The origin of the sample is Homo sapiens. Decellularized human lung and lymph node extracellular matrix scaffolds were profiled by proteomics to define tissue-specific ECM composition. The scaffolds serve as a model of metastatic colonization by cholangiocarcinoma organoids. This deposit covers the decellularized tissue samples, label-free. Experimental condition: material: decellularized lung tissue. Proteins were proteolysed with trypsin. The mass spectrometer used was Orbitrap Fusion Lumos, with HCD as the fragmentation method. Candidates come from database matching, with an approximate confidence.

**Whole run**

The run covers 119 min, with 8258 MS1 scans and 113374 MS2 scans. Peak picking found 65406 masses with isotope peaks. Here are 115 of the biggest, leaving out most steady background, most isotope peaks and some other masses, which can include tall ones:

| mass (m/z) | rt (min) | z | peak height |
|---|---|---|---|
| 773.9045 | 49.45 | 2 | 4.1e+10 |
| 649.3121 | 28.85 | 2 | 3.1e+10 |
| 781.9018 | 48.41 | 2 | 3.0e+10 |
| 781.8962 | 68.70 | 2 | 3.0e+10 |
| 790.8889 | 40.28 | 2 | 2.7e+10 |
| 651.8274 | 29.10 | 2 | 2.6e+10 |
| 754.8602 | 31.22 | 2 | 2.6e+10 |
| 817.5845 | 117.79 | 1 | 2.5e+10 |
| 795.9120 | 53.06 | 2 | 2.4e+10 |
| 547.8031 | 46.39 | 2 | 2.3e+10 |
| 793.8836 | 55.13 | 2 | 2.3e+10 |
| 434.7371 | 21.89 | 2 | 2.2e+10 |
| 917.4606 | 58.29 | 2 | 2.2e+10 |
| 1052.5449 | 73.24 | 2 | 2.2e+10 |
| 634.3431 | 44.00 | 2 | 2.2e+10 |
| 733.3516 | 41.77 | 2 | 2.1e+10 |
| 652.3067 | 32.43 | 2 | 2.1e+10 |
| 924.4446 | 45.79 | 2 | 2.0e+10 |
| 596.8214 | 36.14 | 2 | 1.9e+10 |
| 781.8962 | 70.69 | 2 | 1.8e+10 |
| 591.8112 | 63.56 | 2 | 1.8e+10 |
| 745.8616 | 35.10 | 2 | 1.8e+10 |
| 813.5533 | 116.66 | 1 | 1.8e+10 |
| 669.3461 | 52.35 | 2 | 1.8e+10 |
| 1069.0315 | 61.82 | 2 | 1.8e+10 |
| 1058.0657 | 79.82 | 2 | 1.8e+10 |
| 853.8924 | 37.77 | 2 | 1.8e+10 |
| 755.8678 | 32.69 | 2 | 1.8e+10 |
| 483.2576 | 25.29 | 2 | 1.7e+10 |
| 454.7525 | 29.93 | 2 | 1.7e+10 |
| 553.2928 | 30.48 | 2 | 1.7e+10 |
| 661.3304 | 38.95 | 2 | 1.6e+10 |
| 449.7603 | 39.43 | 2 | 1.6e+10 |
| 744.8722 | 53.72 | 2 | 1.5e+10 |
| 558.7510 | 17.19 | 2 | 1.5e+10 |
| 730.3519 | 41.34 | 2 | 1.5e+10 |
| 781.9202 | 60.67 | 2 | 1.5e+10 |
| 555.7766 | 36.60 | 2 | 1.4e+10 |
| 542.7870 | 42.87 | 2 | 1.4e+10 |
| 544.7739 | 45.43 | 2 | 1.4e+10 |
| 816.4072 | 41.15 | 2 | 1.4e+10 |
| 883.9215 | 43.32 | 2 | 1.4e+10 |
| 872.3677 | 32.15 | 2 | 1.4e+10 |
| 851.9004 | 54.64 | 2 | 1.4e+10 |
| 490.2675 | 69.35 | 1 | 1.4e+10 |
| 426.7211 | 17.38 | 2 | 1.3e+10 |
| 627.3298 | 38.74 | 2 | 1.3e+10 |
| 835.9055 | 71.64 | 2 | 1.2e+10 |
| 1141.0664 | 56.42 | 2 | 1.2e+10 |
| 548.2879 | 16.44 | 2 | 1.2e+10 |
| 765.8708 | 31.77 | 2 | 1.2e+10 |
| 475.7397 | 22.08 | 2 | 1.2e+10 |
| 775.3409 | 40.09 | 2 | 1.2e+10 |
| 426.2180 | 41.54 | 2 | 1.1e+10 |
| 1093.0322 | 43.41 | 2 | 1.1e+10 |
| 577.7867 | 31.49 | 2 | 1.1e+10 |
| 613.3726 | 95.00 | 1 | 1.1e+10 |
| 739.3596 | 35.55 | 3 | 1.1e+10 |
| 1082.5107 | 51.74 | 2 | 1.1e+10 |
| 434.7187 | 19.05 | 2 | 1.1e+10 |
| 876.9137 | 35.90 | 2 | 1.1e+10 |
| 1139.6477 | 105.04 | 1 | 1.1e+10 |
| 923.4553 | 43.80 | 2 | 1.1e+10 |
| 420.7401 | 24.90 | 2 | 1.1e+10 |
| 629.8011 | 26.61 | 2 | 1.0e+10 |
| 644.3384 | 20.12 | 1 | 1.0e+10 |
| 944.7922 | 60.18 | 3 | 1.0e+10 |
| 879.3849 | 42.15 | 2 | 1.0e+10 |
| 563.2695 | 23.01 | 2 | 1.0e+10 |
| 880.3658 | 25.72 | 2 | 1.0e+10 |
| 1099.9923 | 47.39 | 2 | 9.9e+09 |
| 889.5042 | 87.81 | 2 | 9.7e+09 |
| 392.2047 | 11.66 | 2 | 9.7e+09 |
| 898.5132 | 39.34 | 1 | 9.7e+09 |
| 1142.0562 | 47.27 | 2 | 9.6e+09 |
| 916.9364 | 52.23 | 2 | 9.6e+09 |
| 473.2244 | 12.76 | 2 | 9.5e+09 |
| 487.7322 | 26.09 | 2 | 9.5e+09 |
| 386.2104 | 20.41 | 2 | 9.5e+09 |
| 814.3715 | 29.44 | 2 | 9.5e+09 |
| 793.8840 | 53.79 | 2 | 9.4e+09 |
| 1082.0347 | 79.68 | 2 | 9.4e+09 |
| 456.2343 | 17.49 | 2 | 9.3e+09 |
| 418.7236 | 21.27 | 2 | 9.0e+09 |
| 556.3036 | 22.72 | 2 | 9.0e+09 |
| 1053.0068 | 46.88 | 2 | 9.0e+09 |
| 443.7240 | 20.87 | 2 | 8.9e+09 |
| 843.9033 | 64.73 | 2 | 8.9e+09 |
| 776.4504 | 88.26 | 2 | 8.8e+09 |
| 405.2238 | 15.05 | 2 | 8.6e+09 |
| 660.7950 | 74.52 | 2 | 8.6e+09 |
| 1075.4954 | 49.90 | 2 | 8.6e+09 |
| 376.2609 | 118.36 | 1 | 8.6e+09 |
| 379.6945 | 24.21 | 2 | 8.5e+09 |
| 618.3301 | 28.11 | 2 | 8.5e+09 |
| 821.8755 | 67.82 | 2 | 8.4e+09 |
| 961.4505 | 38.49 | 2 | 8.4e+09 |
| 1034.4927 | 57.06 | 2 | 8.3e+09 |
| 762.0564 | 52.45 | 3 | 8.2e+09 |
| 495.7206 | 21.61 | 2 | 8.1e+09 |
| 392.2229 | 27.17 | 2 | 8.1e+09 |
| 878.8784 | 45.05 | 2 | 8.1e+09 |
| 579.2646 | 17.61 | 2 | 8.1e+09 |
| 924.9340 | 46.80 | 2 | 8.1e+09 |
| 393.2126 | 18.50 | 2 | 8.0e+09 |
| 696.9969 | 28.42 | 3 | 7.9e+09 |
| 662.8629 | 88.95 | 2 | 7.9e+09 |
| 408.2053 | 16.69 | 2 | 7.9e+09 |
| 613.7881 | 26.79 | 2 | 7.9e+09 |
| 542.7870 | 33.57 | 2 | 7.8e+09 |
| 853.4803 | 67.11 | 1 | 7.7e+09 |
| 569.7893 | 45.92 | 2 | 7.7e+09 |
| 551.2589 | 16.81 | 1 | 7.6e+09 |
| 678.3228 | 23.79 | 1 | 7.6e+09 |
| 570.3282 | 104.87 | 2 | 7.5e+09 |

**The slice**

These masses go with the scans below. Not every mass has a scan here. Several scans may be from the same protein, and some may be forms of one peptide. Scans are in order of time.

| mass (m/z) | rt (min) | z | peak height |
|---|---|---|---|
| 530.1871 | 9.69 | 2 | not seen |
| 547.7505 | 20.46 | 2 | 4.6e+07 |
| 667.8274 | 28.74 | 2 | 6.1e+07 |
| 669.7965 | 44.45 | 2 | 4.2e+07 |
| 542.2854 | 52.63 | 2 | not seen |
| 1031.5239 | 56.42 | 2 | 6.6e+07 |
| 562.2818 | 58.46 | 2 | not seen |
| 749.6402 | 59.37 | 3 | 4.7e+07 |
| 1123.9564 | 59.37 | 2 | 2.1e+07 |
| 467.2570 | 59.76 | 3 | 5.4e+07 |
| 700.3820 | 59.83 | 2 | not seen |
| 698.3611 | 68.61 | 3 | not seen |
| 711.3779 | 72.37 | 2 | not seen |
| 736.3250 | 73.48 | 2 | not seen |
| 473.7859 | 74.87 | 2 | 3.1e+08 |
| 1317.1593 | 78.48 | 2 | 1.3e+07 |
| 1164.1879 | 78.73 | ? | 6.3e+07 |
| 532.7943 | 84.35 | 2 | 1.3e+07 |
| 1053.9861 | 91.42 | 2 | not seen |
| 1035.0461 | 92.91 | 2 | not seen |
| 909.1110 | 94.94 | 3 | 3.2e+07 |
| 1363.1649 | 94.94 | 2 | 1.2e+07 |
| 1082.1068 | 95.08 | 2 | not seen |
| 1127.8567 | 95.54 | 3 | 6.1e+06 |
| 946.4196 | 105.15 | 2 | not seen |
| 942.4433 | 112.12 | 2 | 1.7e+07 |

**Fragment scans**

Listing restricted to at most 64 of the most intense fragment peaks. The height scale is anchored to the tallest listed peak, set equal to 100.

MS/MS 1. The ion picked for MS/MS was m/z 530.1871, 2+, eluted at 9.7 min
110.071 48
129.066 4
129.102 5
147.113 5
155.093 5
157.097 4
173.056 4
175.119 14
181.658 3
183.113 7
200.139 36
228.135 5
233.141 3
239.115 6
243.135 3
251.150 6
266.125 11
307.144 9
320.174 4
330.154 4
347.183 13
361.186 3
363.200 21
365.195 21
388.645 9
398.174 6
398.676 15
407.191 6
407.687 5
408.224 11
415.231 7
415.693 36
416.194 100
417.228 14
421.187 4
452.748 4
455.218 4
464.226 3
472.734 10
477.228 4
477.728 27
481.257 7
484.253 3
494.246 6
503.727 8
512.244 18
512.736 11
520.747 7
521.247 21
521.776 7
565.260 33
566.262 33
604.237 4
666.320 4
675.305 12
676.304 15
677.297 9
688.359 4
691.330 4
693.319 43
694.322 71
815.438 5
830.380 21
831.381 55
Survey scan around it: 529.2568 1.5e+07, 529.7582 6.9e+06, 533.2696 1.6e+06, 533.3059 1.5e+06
Best hit: [Gln->pyro-Glu]-QGDGDC[Carbamidomethyl]HC[Carbamidomethyl]K
Probability: 0.90
Marked peaks: 110.071 is imm(H), 129.102 is y1-H2O, 147.113 is y1, 307.144 is y2, 388.645 is y6++, 604.237 is y4

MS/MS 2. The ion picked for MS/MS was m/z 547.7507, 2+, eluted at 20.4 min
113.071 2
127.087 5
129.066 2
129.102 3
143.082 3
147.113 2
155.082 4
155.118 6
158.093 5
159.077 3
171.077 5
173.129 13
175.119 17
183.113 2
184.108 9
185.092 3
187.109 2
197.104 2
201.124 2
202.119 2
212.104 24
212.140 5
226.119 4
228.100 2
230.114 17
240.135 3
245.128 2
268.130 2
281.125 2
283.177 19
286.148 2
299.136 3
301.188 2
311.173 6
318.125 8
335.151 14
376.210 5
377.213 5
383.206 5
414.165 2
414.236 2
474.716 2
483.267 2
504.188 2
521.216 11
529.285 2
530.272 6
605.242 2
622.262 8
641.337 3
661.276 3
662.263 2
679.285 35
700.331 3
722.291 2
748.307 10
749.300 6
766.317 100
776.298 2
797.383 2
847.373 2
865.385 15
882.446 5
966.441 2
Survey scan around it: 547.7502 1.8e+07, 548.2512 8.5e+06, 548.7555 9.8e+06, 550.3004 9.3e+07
Best hit: AGTVSGTGEC[Carbamidomethyl]R
Probability: 0.99
Marked peaks: 129.066 is b2, 158.093 is y1-NH3, 159.077 is int(GT), 173.129 is int(TV-CO), 175.119 is y1, 183.113 is int(TV-H2O), 187.109 is int(VS), 201.124 is int(TV), 202.119 is a3, 212.104 is b3-H2O, 230.114 is b3, 311.173 is b4-H2O, 318.125 is y2-NH3, 335.151 is y2, 474.716 is y9-H2O++, 504.188 is y4-NH3, 521.216 is y4, 605.242 is y5-NH3, 622.262 is y5, 661.276 is y6-H2O, 662.263 is y6-NH3, 679.285 is y6, 748.307 is y7-H2O, 766.317 is y7, 847.373 is y8-H2O, 865.385 is y8, 966.441 is y9

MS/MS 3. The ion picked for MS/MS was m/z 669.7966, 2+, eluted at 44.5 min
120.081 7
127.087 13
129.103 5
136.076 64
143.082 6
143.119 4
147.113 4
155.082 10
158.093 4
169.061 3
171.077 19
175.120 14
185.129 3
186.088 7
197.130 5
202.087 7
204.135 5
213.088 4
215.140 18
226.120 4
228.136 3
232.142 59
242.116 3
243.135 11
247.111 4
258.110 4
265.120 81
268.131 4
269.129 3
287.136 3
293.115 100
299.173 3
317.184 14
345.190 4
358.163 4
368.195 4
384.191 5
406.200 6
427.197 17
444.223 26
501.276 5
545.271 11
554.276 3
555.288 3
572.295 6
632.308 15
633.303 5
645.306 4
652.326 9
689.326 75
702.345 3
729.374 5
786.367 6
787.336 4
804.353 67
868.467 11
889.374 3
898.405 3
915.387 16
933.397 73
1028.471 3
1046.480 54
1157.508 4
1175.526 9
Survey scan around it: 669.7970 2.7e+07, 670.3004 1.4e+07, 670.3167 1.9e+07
Best hit: YEIEDGSTPN[Deamidated]GR
Probability: 0.99
Marked peaks: 136.076 is imm(Y), 158.093 is y1-NH3, 175.120 is y1, 213.088 is int(PN[Deamidated]), 215.140 is int(EI-CO), 232.142 is y2, 243.135 is int(EI), 265.120 is a2, 293.115 is b2, 358.163 is int(IED), 406.200 is b3, 427.197 is y4-NH3, 444.223 is y4, 545.271 is y5, 632.308 is y6, 689.326 is y7, 804.353 is y8, 915.387 is y9-H2O, 933.397 is y9, 1028.471 is y10-H2O, 1046.480 is y10, 1157.508 is y11-H2O, 1175.526 is y11

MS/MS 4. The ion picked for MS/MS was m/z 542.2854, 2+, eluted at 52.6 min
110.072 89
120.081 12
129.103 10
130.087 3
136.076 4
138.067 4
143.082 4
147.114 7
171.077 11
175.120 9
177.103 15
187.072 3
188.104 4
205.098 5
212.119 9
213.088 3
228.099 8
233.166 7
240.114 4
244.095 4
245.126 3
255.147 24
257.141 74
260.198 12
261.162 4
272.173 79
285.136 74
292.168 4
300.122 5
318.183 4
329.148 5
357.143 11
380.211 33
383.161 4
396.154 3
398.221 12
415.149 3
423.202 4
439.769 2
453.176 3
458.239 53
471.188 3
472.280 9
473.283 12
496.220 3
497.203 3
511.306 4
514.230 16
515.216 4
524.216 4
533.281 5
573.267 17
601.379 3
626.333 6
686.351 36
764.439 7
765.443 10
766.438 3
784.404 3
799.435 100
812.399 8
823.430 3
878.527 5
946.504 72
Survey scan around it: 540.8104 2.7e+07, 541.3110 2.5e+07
Best hit: HFLLDGEPR
Probability: 0.99
Marked peaks: 110.072 is imm(H), 120.081 is imm(F), 175.120 is y1, 187.072 is int(GE), 233.166 is int(FL-CO), 255.147 is y2-NH3, 257.141 is a2, 261.162 is int(FL), 272.173 is y2, 285.136 is b2, 380.211 is b3-H2O, 398.221 is b3, 458.239 is y4, 511.306 is b4, 533.281 is precursor-H2O++, 573.267 is y5, 626.333 is b5, 686.351 is y6, 784.404 is a7, 799.435 is y7, 812.399 is b7, 946.504 is y8

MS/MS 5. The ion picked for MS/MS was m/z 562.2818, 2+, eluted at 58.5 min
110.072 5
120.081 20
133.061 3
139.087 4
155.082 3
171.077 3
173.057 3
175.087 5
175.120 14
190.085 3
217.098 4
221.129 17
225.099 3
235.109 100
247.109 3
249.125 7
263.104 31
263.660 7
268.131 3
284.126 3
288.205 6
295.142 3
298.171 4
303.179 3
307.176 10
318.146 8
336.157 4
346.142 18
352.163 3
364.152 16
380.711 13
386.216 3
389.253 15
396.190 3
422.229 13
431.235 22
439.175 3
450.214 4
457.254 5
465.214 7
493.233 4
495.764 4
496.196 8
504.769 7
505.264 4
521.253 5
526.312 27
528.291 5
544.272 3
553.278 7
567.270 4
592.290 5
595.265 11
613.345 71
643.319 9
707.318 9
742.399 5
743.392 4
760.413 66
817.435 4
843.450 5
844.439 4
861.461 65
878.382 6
Best hit: N[Deamidated]FTFSHTLR
Probability: 0.99
Marked peaks: 110.072 is imm(H), 120.081 is imm(F), 175.120 is y1, 221.129 is int(FT-CO), 225.099 is int(SH), 235.109 is a2, 249.125 is int(FT), 263.104 is b2, 263.660 is y4++, 288.205 is y2, 298.171 is y5-H2O++, 307.176 is y5++, 336.157 is a3, 346.142 is b3-H2O, 364.152 is b3, 380.711 is y6++, 389.253 is y3, 396.190 is int(FTF), 422.229 is y7-H2O++, 431.235 is y7++, 495.764 is y8-H2O++, 504.769 is y8++, 526.312 is y4, 553.278 is precursor-H2O++, 613.345 is y5, 742.399 is y6-H2O, 743.392 is y6-NH3, 760.413 is y6, 843.450 is y7-H2O, 844.439 is y7-NH3, 861.461 is y7

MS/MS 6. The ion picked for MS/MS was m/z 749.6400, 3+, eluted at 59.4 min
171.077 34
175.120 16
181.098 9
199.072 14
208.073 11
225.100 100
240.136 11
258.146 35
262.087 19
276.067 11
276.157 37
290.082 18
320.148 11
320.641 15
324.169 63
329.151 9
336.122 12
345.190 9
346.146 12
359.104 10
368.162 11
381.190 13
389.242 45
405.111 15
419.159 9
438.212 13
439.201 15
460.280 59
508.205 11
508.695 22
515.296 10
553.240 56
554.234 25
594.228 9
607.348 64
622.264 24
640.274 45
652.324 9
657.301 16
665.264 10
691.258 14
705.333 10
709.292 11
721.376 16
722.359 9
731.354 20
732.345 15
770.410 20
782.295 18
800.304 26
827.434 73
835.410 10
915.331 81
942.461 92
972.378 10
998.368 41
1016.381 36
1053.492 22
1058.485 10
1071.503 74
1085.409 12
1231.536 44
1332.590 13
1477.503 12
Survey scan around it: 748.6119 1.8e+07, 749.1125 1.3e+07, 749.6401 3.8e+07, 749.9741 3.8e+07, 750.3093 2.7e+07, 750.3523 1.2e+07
Best hit: SHVGGDSC[Carbamidomethyl]DTC[Carbamidomethyl]EDGYFALEK
Probability: 0.99
Marked peaks: 225.100 is b2, 258.146 is y2-H2O, 262.087 is int(TC[Carbamidomethyl]), 276.067 is int(C[Carbamidomethyl]D), 276.157 is y2, 290.082 is int(C[Carbamidomethyl]E), 320.641 is b7++, 324.169 is b3, 336.122 is int(DGY), 368.162 is int(GYF), 381.190 is b4, 389.242 is y3, 405.111 is int(C[Carbamidomethyl]ED), 438.212 is b5, 439.201 is int(GYFA), 460.280 is y4, 508.695 is b10++, 553.240 is b6, 607.348 is y5, 622.264 is b7-H2O, 640.274 is b7, 770.410 is y6, 782.295 is b8-H2O, 800.304 is b8, 827.434 is y7, 915.331 is b9, 942.461 is y8, 998.368 is b10-H2O, 1016.381 is b10, 1053.492 is y9-H2O, 1071.503 is y9, 1231.536 is y10, 1332.590 is y11, 1477.503 is b14

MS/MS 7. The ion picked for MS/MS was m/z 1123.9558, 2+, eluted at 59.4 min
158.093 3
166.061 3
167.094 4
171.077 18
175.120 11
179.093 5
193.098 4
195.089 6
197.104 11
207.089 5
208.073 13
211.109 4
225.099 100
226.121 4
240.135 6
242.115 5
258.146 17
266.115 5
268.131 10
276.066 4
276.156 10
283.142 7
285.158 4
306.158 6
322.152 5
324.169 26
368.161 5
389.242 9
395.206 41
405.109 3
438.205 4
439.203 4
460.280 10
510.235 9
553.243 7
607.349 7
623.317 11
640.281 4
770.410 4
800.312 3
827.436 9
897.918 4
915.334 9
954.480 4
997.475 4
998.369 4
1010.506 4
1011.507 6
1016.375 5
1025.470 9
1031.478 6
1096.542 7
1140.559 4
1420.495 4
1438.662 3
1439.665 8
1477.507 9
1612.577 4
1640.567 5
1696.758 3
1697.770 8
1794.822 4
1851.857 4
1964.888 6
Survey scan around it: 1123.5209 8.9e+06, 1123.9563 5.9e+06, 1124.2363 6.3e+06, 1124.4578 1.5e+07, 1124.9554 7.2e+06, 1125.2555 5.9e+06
The same neutral mass as scan 6, at another charge and at about the same time. Shared peaks include that scan's b10, b14, y2, y3, y4, y5, y6 and y7.
Best hit: SHVGGDSC[Carbamidomethyl]DTC[Carbamidomethyl]EDGYFALEK
Probability: 0.99
Marked peaks: 197.104 is a2, 207.089 is b2-H2O, 225.099 is b2, 258.146 is y2-H2O, 276.066 is int(C[Carbamidomethyl]D), 276.156 is y2, 306.158 is b3-H2O, 324.169 is b3, 368.161 is int(GYF), 389.242 is y3, 405.109 is int(C[Carbamidomethyl]ED), 438.205 is b5, 439.203 is int(GYFA), 460.280 is y4, 553.243 is b6, 607.349 is y5, 640.281 is b7, 770.410 is y6, 800.312 is b8, 827.436 is y7, 915.334 is b9, 998.369 is b10-H2O, 1016.375 is b10, 1420.495 is b13, 1477.507 is b14, 1612.577 is a15, 1640.567 is b15

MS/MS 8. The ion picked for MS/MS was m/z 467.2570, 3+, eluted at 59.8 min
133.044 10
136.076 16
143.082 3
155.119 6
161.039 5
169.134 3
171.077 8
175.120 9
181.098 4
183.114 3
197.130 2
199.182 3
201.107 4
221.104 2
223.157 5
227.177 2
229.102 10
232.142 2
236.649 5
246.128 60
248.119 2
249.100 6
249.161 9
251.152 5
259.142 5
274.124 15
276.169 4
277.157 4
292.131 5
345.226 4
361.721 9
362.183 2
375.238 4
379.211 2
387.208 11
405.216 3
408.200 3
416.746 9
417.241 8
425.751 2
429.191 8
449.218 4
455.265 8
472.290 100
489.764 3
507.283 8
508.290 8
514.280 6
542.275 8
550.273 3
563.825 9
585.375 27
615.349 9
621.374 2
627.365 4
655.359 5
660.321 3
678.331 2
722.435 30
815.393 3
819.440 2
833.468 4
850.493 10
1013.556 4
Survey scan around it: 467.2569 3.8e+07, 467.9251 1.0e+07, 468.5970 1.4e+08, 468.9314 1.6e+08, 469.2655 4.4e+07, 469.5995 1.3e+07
Best hit: C[Carbamidomethyl]LLYQHLPVTR
Probability: 0.99
Marked peaks: 133.044 is a1, 136.076 is imm(Y), 169.134 is int(PV-CO), 175.120 is y1, 197.130 is int(PV), 199.182 is int(LL-CO), 223.157 is int(HL-CO), 227.177 is int(LL), 236.649 is y4++, 246.128 is a2, 249.161 is int(LY-CO), 251.152 is int(HL), 259.142 is y2-NH3, 274.124 is b2, 276.169 is y2, 277.157 is int(LY), 292.131 is int(YQ), 361.721 is y6++, 375.238 is y3, 379.211 is int(QHL), 387.208 is b3, 405.216 is int(LYQ), 408.200 is b6++, 416.746 is y7-H2O++, 417.241 is y7-NH3++, 425.751 is y7++, 429.191 is int(YQH), 455.265 is y4-NH3, 472.290 is y4, 507.283 is y8++, 542.275 is int(LYQH), 550.273 is b4, 563.825 is y9++, 585.375 is y5, 660.321 is b5-H2O, 678.331 is b5, 722.435 is y6, 815.393 is b6, 833.468 is y7-NH3, 850.493 is y7, 1013.556 is y8

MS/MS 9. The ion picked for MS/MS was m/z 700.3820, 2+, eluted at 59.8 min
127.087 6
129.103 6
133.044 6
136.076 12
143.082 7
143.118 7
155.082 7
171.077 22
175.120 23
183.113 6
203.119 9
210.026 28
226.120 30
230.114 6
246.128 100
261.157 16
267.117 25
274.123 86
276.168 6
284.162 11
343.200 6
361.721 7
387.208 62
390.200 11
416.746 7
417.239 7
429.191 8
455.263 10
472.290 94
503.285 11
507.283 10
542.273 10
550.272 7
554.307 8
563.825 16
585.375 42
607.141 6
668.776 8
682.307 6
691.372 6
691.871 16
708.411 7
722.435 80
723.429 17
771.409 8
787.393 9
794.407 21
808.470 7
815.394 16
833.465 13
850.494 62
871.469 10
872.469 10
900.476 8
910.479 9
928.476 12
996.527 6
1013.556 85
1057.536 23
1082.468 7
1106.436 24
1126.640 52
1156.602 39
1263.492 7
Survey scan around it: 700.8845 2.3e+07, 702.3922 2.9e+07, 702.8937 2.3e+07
Same neutral mass as scan 8, in a different charge state and at about the same time. The peaks in common include scan 8's y4, y5, y6, y6++, y7, y8, y8++ and y9++.
Best hit: C[Carbamidomethyl]LLYQHLPVTR
Probability: 0.99
Marked peaks: 133.044 is a1, 136.076 is imm(Y), 175.120 is y1, 246.128 is a2, 274.123 is b2, 276.168 is y2, 361.721 is y6++, 387.208 is b3, 416.746 is y7-H2O++, 417.239 is y7-NH3++, 429.191 is int(YQH), 455.263 is y4-NH3, 472.290 is y4, 507.283 is y8++, 542.273 is int(LYQH), 550.272 is b4, 563.825 is y9++, 585.375 is y5, 691.372 is precursor-H2O++, 691.871 is precursor-NH3++, 722.435 is y6, 787.393 is a6, 815.394 is b6, 833.465 is y7-NH3, 850.494 is y7, 900.476 is a7, 928.476 is b7, 996.527 is y8-NH3, 1013.556 is y8, 1126.640 is y9

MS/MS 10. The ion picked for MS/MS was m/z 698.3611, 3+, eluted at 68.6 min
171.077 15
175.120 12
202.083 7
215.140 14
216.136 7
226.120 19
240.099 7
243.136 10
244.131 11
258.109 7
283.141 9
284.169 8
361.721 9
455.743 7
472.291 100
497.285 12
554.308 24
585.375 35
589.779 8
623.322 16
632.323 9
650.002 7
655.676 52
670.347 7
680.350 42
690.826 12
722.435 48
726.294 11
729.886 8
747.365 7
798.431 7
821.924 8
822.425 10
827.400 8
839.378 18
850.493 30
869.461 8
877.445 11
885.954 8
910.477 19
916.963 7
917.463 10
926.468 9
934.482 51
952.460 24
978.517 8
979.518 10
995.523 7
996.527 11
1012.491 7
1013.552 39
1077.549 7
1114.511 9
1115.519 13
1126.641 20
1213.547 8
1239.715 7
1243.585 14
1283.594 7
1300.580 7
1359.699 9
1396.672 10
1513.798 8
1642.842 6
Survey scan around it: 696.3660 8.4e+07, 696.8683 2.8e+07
Compared with scan 9, the neutral mass is about 693.31 Da heavier. The peaks in common include that scan's y1, y4, y5, y6, y6++, y7, y8 and y9. Shifted by that mass: that scan's b4 to 1243.585 (b11 here).
Best hit: AGPPQENC[Carbamidomethyl]LLYQHLPVTR
Probability: 0.99
Marked peaks: 175.120 is y1, 226.120 is b3, 240.099 is int(QE-H2O), 258.109 is int(QE), 361.721 is y6++, 472.291 is y4, 585.375 is y5, 623.322 is y15+++, 655.676 is y16+++, 722.435 is y6, 726.294 is int(PPQENC[Carbamidomethyl]), 821.924 is y13++, 822.425 is y13++ M+1, 850.493 is y7, 877.445 is y14-NH3++, 885.954 is y14++, 934.482 is y15++, 996.527 is y8-NH3, 1013.552 is y8, 1126.641 is y9, 1239.715 is y10, 1243.585 is b11, 1513.798 is y12, 1642.842 is y13

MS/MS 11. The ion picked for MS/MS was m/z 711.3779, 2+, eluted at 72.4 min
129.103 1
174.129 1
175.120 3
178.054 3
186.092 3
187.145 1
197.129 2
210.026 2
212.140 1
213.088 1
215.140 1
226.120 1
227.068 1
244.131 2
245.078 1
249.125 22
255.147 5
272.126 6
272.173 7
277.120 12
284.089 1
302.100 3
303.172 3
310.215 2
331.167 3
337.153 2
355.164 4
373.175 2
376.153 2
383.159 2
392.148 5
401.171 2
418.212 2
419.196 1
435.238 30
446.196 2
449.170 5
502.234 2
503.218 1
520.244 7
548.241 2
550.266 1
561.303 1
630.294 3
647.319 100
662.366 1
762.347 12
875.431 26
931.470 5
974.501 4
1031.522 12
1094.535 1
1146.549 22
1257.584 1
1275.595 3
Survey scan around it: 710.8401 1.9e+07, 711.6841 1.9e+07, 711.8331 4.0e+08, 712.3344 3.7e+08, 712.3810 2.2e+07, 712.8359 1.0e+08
Best hit: ITIYPSWGAAQSK
Probability: 0.75
Not ruled out: another sequence or form [0.25]
Marked peaks: 129.103 is y1-H2O, 187.145 is a2, 197.129 is b2-H2O, 215.140 is b2, 310.215 is b3-H2O, 561.303 is y6, 931.470 is y9, 1094.535 is y10

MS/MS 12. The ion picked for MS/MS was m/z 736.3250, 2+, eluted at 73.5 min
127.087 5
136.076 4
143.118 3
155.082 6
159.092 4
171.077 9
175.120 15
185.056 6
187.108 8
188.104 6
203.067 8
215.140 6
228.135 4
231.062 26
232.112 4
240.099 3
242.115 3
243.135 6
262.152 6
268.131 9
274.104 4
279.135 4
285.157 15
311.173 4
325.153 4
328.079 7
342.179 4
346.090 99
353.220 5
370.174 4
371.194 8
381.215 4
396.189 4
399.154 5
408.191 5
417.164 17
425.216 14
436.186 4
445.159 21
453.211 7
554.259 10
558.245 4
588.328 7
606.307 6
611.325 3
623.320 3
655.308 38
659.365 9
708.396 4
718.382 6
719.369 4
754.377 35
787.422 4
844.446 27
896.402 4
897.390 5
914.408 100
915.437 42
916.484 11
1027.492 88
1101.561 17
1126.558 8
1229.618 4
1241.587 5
Best hit: DDDVLC[Carbamidomethyl]VTEYSR
Probability: 0.99
Marked peaks: 136.076 is imm(Y), 175.120 is y1, 203.067 is a2, 231.062 is b2, 262.152 is y2, 328.079 is b3-H2O, 346.090 is b3, 408.191 is y3-NH3, 417.164 is a4, 425.216 is y3, 445.159 is b4, 554.259 is y4, 558.245 is b5, 655.308 is y5, 754.377 is y6, 896.402 is y7-H2O, 914.408 is y7, 1027.492 is y8, 1126.558 is y9, 1241.587 is y10

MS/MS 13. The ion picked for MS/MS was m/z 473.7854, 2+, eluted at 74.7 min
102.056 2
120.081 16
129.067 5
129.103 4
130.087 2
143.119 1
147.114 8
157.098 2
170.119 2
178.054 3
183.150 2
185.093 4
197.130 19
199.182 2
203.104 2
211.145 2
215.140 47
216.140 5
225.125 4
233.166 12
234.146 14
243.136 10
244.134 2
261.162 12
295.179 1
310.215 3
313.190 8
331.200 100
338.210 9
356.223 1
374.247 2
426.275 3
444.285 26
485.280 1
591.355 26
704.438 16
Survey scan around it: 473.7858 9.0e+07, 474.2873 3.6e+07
Best hit: EIIFLPSK
Probability: 0.99
Marked peaks: 102.056 is a1, 120.081 is imm(F), 129.103 is y1-H2O, 130.087 is y1-NH3, 147.114 is y1, 157.098 is int(PS-CO), 183.150 is int(LP-CO), 185.093 is int(PS), 211.145 is int(LP), 215.140 is a2, 225.125 is b2-H2O, 233.166 is int(IF-CO), 234.146 is y2, 243.136 is b2, 261.162 is int(IF), 313.190 is y3-H2O, 331.200 is y3, 338.210 is b3-H2O, 356.223 is b3, 374.247 is int(IIF), 426.275 is y4-H2O, 444.285 is y4, 485.280 is b4-H2O, 591.355 is y5, 704.438 is y6

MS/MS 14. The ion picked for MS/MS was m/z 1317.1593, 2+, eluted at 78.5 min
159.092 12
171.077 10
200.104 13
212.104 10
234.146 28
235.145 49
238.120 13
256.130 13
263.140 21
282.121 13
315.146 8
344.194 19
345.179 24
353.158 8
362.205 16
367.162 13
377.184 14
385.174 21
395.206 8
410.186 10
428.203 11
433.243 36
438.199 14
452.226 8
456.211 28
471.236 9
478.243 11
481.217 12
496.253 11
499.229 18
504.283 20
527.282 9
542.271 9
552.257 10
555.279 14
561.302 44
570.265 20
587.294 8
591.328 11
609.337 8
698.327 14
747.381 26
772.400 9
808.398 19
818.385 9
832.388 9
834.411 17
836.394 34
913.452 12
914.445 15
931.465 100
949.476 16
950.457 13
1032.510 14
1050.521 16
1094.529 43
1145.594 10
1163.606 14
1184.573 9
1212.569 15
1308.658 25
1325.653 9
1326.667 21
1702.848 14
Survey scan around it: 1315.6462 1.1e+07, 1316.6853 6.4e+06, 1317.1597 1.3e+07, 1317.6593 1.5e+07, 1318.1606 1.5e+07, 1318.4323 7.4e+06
Best hit: YVNPGTEAVSGHITIYPSWGAAQSK
Probability: 0.99
Marked peaks: 159.092 is imm(W), 200.104 is int(AQ), 212.104 is int(NP), 234.146 is y2, 235.145 is a2, 238.120 is int(PGT-H2O), 256.130 is int(PGT), 263.140 is b2, 282.121 is int(SGH), 315.146 is int(WGA), 344.194 is y3-H2O, 345.179 is y3-NH3, 362.205 is y3, 377.184 is b3, 385.174 is int(PGTE), 395.206 is int(SGHI), 433.243 is y4, 456.211 is int(PGTEA), 499.229 is int(PSWGA), 504.283 is y5, 555.279 is int(PGTEAV), 561.302 is y6, 747.381 is y7, 832.388 is b8, 834.411 is y8, 913.452 is b9-H2O, 914.445 is y9-NH3, 1094.529 is y10, 1184.573 is a12, 1212.569 is b12, 1308.658 is y12, 1325.653 is b13, 1702.848 is b16

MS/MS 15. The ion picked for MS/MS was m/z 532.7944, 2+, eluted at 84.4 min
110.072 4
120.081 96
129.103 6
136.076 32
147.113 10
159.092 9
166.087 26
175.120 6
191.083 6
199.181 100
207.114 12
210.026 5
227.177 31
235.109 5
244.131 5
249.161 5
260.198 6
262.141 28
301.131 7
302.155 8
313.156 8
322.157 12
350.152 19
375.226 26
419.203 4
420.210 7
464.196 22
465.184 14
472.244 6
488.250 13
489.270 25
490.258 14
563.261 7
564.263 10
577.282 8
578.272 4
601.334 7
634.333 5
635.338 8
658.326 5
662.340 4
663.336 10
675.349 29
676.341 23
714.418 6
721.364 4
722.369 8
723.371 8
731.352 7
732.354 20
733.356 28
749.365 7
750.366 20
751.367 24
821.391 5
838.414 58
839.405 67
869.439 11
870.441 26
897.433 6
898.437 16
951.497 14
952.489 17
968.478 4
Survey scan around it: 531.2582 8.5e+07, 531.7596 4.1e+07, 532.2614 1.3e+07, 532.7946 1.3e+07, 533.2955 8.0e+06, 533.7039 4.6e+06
Best hit: LLYWNLDK
Probability: 0.99
Marked peaks: 129.103 is y1-H2O, 136.076 is imm(Y), 147.113 is y1, 159.092 is imm(W), 199.181 is a2, 227.177 is b2, 244.131 is y2-H2O, 262.141 is y2, 375.226 is y3, 464.196 is int(YWN), 472.244 is y4-NH3, 489.270 is y4, 577.282 is int(LYWN), 658.326 is y5-NH3, 675.349 is y5, 821.391 is y6-NH3, 838.414 is y6, 951.497 is y7

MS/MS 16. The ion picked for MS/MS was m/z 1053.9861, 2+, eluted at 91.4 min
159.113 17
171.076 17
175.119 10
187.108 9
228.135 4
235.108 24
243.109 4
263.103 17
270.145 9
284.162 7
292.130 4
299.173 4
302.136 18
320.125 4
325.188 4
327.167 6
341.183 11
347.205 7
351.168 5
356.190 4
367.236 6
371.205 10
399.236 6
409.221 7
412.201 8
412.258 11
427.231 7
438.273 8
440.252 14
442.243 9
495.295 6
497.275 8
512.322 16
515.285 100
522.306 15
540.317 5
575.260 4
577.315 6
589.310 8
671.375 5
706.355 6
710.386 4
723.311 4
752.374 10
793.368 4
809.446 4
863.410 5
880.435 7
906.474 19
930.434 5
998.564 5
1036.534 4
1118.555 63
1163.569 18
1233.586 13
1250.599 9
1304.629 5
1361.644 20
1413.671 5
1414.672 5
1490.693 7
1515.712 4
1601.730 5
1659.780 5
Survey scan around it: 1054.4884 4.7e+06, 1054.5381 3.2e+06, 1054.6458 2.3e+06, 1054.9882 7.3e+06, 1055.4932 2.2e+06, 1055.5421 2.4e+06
Best hit: SVDFGSTYSPWQYFAHSK
Probability: 0.99
Marked peaks: 159.113 is a2, 187.108 is b2, 292.130 is int(FGS), 302.136 is b3, 320.125 is int(DFG), 371.205 is y3, 412.201 is int(PWQ), 442.243 is y4, 575.260 is int(PWQY), 589.310 is y5, 752.374 is y6, 793.368 is int(PWQYFA), 863.410 is y7-NH3, 880.435 is y7, 1163.569 is y9, 1250.599 is y10, 1413.671 is y11, 1414.672 is y11 M+1, 1601.730 is y13
Another precursor seems to contribute: DFLNQEGADPDSIEMVATR, charge 2, m/z 1054.49; its peaks: 175.119 is y1, 263.103 is b2, 347.205 is y3, 577.315 is y5, 706.355 is y6, 906.474 is y8, 1118.555 is y10, 1233.586 is y11, 1361.644 is y13, 1490.693 is y14

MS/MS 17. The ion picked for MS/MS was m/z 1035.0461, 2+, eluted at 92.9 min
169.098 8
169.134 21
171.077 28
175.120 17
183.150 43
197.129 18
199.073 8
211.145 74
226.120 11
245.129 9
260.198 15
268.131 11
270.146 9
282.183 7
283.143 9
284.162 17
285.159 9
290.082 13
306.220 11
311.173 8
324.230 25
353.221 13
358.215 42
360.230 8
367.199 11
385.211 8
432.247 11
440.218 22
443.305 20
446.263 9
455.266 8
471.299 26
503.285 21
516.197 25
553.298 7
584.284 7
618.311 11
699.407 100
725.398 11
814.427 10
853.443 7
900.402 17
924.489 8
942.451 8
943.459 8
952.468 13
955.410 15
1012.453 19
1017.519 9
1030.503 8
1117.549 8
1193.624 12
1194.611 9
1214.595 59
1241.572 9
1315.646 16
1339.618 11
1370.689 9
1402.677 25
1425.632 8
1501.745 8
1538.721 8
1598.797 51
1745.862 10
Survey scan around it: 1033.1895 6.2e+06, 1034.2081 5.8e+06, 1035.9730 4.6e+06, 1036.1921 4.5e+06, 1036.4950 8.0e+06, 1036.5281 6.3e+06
Best hit: IPIFPVSTPSSEDPVAGDIK
Probability: 0.99
Marked peaks: 169.134 is int(PV-CO), 183.150 is a2, 197.129 is int(PV), 211.145 is b2, 245.129 is int(FP), 260.198 is y2, 284.162 is int(PVS), 306.220 is b3-H2O, 324.230 is b3, 358.215 is int(PIF), 385.211 is int(PVST), 432.247 is y4, 440.218 is int(PVAGD), 443.305 is a4, 455.266 is int(PIFP), 471.299 is b4, 503.285 is y5, 516.197 is int(PSSED), 553.298 is int(PVAGDI), 699.407 is y7, 814.427 is y8, 1030.503 is y10, 1117.549 is y11, 1214.595 is y12, 1315.646 is y13, 1370.689 is b13, 1402.677 is y14, 1501.745 is y15, 1598.797 is y16, 1745.862 is y17

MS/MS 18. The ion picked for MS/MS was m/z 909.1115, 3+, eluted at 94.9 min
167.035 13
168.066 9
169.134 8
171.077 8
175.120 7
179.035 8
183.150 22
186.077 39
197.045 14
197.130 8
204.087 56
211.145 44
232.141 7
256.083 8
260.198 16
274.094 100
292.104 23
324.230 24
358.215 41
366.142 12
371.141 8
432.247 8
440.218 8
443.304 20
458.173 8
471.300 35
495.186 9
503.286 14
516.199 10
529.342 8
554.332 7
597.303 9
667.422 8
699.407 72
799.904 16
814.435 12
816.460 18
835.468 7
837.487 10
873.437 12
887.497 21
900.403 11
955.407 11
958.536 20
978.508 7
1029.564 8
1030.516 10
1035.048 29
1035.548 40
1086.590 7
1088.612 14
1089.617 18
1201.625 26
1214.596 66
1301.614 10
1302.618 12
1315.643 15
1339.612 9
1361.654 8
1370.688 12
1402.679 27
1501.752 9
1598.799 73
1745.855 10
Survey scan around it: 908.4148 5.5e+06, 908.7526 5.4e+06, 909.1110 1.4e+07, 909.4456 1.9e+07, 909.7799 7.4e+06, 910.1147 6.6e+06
Best hit: IPIFPVSTPSSEDPVAGDIK with O-linked sugar of composition HexNAc1Hex1NeuAc1 (+656.228 Da); the site is not settled
Probability: 0.90
Marked peaks: 168.066 is ox HexNAc-2H2O, 169.134 is int(PV-CO), 183.150 is a2, 186.077 is ox HexNAc-H2O, 197.130 is int(PV), 204.087 is ox HexNAc, 211.145 is b2, 260.198 is y2, 274.094 is ox NeuAc-H2O, 292.104 is ox NeuAc, 324.230 is b3, 358.215 is int(PIF), 366.142 is ox HexHexNAc, 432.247 is y4, 440.218 is int(PVAGD), 443.304 is a4, 471.300 is b4, 503.286 is y5, 516.199 is int(PSSED), 667.422 is b6, 699.407 is y7, 799.904 is y16++, 814.435 is y8, 837.487 is b8-H2O, 873.437 is y17++, 978.508 is y19++, 1030.516 is y10, 1035.048 is Y0++, 1035.548 is Y0++ M+1, 1214.596 is y12, 1315.643 is y13, 1370.688 is b13, 1402.679 is y14, 1501.752 is y15, 1598.799 is y16, 1745.855 is y17

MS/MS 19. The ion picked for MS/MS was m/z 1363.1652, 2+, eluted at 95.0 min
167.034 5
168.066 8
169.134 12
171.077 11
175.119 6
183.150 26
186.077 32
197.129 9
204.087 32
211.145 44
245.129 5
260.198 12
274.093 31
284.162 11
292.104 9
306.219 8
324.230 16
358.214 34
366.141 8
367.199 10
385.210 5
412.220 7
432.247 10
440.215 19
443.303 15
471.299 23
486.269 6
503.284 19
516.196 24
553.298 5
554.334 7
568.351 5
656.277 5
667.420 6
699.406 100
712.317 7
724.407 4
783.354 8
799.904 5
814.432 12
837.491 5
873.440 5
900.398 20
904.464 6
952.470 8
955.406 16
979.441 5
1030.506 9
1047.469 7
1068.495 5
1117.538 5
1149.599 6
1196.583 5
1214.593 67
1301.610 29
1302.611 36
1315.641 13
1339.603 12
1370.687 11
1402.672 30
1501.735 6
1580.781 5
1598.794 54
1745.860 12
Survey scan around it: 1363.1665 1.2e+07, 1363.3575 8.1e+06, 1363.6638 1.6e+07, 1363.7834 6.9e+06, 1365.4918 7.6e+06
Best hit: unassigned

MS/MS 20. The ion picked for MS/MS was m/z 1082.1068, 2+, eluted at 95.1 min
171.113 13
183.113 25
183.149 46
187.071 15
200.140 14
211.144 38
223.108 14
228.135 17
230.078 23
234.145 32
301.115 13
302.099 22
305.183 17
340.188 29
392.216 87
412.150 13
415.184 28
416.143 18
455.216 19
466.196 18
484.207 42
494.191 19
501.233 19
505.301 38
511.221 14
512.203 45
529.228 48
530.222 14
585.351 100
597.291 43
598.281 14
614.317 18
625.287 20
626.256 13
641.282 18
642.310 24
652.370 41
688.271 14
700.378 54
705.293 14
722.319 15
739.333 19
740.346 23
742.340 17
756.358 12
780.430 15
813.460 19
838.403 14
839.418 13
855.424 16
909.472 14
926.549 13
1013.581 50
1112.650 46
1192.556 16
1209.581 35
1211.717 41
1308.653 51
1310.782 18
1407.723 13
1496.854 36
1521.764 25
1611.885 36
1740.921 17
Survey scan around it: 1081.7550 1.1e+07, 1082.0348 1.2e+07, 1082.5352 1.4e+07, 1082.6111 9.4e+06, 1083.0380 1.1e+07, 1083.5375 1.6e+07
Best hit: IVPLEN[Deamidated]GEVVVSLIN[Deamidated]GRPGAK
Probability: 0.99
Marked peaks: 200.140 is y2-H2O, 302.099 is int(EN[Deamidated]G), 340.188 is int(PLE), 415.184 is int(LEN[Deamidated]G), 455.216 is int(PLEN[Deamidated]), 585.351 is y6, 641.282 is int(PLEN[Deamidated]GE), 700.378 is y7, 813.460 is y8, 926.549 is y9, 1013.581 is y10, 1112.650 is y11, 1211.717 is y12, 1310.782 is y13, 1496.854 is y15, 1611.885 is y16, 1740.921 is y17

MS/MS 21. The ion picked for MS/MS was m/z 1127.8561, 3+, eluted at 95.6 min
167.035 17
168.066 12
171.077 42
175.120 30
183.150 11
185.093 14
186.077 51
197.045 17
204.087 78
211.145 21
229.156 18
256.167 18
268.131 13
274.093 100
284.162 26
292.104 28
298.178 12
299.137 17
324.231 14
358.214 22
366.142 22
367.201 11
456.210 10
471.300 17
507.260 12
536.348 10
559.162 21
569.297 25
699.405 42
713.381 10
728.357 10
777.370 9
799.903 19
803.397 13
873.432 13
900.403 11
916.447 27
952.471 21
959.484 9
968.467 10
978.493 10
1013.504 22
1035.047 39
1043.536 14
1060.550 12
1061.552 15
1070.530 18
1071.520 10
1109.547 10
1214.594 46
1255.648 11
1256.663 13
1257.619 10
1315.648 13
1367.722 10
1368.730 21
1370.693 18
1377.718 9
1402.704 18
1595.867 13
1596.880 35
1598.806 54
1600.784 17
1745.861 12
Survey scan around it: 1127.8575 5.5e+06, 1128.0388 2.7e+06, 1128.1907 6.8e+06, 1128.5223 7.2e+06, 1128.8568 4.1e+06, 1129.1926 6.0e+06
Best hit: IPIFPVSTPSSEDPVAGDIK, carrying O-linked sugar of composition HexNAc2Hex2NeuAc2 (+1312.455 Da) at an undetermined site
Probability: 0.90
Marked peaks: 168.066 is ox HexNAc-2H2O, 183.150 is a2, 185.093 is int(PS), 186.077 is ox HexNAc-H2O, 204.087 is ox HexNAc, 211.145 is b2, 274.093 is ox NeuAc-H2O, 284.162 is int(PVS), 292.104 is ox NeuAc, 324.231 is b3, 358.214 is int(PIF), 366.142 is ox HexHexNAc, 471.300 is b4, 569.297 is int(PVSTPS), 699.405 is y7, 799.903 is y16++, 873.432 is y17++, 978.493 is y19++, 1035.047 is Y0++, 1214.594 is y12, 1255.648 is b12, 1315.648 is y13, 1370.693 is b13, 1598.806 is y16, 1745.861 is y17

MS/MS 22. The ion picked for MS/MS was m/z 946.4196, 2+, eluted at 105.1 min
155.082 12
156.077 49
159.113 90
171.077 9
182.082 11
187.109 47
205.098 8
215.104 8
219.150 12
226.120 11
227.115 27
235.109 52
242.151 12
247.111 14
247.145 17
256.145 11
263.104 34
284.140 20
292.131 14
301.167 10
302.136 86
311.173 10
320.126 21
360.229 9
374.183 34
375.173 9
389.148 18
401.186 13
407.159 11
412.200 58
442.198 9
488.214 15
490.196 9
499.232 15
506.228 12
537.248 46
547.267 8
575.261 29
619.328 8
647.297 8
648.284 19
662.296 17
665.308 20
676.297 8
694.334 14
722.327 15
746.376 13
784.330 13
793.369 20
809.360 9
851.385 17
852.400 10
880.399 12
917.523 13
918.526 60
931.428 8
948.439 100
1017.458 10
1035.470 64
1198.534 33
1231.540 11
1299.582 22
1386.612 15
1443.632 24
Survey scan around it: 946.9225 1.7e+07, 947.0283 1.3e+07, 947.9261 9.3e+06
Relative to scan 16, this peptide measures about 215.13 Da lighter. Recurring here: scan 16's b2 and b3. Moved by the same mass: that scan's y3 to 156.077 (y1 here), y4 to 227.115 (y2 here), y5 to 374.183 (y3 here), y6 to 537.248 (y4 here), y7 to 665.308 (y5 here).
Best hit: SVDFGSTYSPWQYFAH
Probability: 0.99
Marked peaks: 156.077 is y1, 159.113 is a2, 187.109 is b2, 205.098 is int(FG), 215.104 is int(VD), 227.115 is y2, 235.109 is int(DF-CO), 256.145 is int(PW-CO), 263.104 is int(DF), 284.140 is int(PW), 292.131 is int(QY), 302.136 is b3, 320.126 is int(DFG), 374.183 is y3, 407.159 is int(DFGS), 412.200 is int(PWQ), 488.214 is b5-H2O, 499.232 is int(SPWQ), 506.228 is b5, 537.248 is y4, 575.261 is int(PWQY), 648.284 is y5-NH3, 665.308 is y5, 676.297 is b7-H2O, 722.327 is y12++, 793.369 is int(PWQYFA), 851.385 is y6, 948.439 is y7, 1017.458 is y8-H2O, 1035.470 is y8, 1198.534 is y9, 1299.582 is y10, 1386.612 is y11, 1443.632 is y12

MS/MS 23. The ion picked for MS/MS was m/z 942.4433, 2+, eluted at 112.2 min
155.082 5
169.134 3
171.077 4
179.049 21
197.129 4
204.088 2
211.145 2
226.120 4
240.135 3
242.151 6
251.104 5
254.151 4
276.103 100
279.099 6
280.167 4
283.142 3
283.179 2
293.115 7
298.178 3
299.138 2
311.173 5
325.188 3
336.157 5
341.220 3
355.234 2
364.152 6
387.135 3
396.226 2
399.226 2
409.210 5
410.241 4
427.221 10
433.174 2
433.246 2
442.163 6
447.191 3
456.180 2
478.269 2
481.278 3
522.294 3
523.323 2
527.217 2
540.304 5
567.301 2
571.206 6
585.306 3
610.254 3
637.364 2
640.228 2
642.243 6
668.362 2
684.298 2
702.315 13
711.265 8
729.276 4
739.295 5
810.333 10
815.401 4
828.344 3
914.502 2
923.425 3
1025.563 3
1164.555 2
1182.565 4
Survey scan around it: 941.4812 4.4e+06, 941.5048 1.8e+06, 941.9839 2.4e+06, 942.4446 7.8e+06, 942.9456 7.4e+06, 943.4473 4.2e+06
Best hit: DYYEASVLQLPVTEPC[Carbamidomethyl]
Probability: 0.99
Marked peaks: 169.134 is int(PV-CO), 179.049 is y1, 197.129 is int(PV), 211.145 is int(LP), 242.151 is int(LQ), 251.104 is a2, 276.103 is y2, 279.099 is b2, 280.167 is int(PVT-H2O), 293.115 is int(YE), 298.178 is int(PVT), 341.220 is int(VLQ), 355.234 is int(LQL), 364.152 is int(YEA), 387.135 is y3-H2O, 427.221 is int(PVTE), 442.163 is b3, 456.180 is int(YYE), 527.217 is int(YYEA), 571.206 is b4, 642.243 is b5, 702.315 is y6, 711.265 is b6-H2O, 729.276 is b6, 810.333 is b7-H2O, 815.401 is y7, 828.344 is b7, 923.425 is b8-H2O, 1164.555 is b10-H2O, 1182.565 is b10

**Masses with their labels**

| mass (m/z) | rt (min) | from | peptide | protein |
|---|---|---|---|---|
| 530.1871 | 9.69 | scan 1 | [Gln->pyro-Glu]-QGDGDC[Carbamidomethyl]HC[Carbamidomethyl]K | LAMA3 |
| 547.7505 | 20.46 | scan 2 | AGTVSGTGEC[Carbamidomethyl]R | LAMA3 |
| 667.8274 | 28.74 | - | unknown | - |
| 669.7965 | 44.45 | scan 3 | YEIEDGSTPN[Deamidated]GR | LAMA3 |
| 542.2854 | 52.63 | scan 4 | HFLLDGEPR | LAMA3 |
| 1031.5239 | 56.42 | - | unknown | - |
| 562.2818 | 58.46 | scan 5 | N[Deamidated]FTFSHTLR | LAMA3 |
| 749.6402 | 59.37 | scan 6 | SHVGGDSC[Carbamidomethyl]DTC[Carbamidomethyl]EDGYFALEK | LAMA3 |
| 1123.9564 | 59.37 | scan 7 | SHVGGDSC[Carbamidomethyl]DTC[Carbamidomethyl]EDGYFALEK | LAMA3 |
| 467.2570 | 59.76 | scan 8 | C[Carbamidomethyl]LLYQHLPVTR | LAMA3 |
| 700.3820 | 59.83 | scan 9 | C[Carbamidomethyl]LLYQHLPVTR | LAMA3 |
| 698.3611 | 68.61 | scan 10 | AGPPQENC[Carbamidomethyl]LLYQHLPVTR | LAMA3 |
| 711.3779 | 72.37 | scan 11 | ITIYPSWGAAQSK (uncertain) | LAMA3, if the peptide is right |
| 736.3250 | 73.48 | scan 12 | DDDVLC[Carbamidomethyl]VTEYSR | LAMA3 |
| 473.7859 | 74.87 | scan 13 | EIIFLPSK | LAMA3 |
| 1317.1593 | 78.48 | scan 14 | YVNPGTEAVSGHITIYPSWGAAQSK | LAMA3 |
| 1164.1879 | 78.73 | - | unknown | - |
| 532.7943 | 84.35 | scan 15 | LLYWNLDK | LAMA3 |
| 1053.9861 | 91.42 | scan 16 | SVDFGSTYSPWQYFAHSK | LAMA3 |
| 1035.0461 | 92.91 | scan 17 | IPIFPVSTPSSEDPVAGDIK | LAMA3 |
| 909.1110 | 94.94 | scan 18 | IPIFPVSTPSSEDPVAGDIK with O-linked sugar of composition HexNAc1Hex1NeuAc1 (+656.228 Da) (unlocalised) | LAMA3 |
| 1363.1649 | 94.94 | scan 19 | unknown | - |
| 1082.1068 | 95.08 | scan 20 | IVPLEN[Deamidated]GEVVVSLIN[Deamidated]GRPGAK | LAMA3 |
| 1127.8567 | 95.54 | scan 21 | IPIFPVSTPSSEDPVAGDIK plus O-linked sugar of composition HexNAc2Hex2NeuAc2 (+1312.455 Da), site not determined | LAMA3 |
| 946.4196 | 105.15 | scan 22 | SVDFGSTYSPWQYFAH | LAMA3 |
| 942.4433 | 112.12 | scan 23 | DYYEASVLQLPVTEPC[Carbamidomethyl] | LAMA3 |

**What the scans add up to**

- Scans 1, 2, 3, 4, 5, 6, 7, 8, 9, 10, 12, 13, 14, 15, 16, 17, 18, 20, 21, 22 and 23: 17 peptides of Laminin subunit alpha-3 (LAMA3, Q16787). These scans cover residues 174-191, 209-250, 470-489, 615-622, 636-675, 731-742, 791-823, 866-881, 884-901 and 912-920 of its 3333 residues. Scan 11 may belong here too.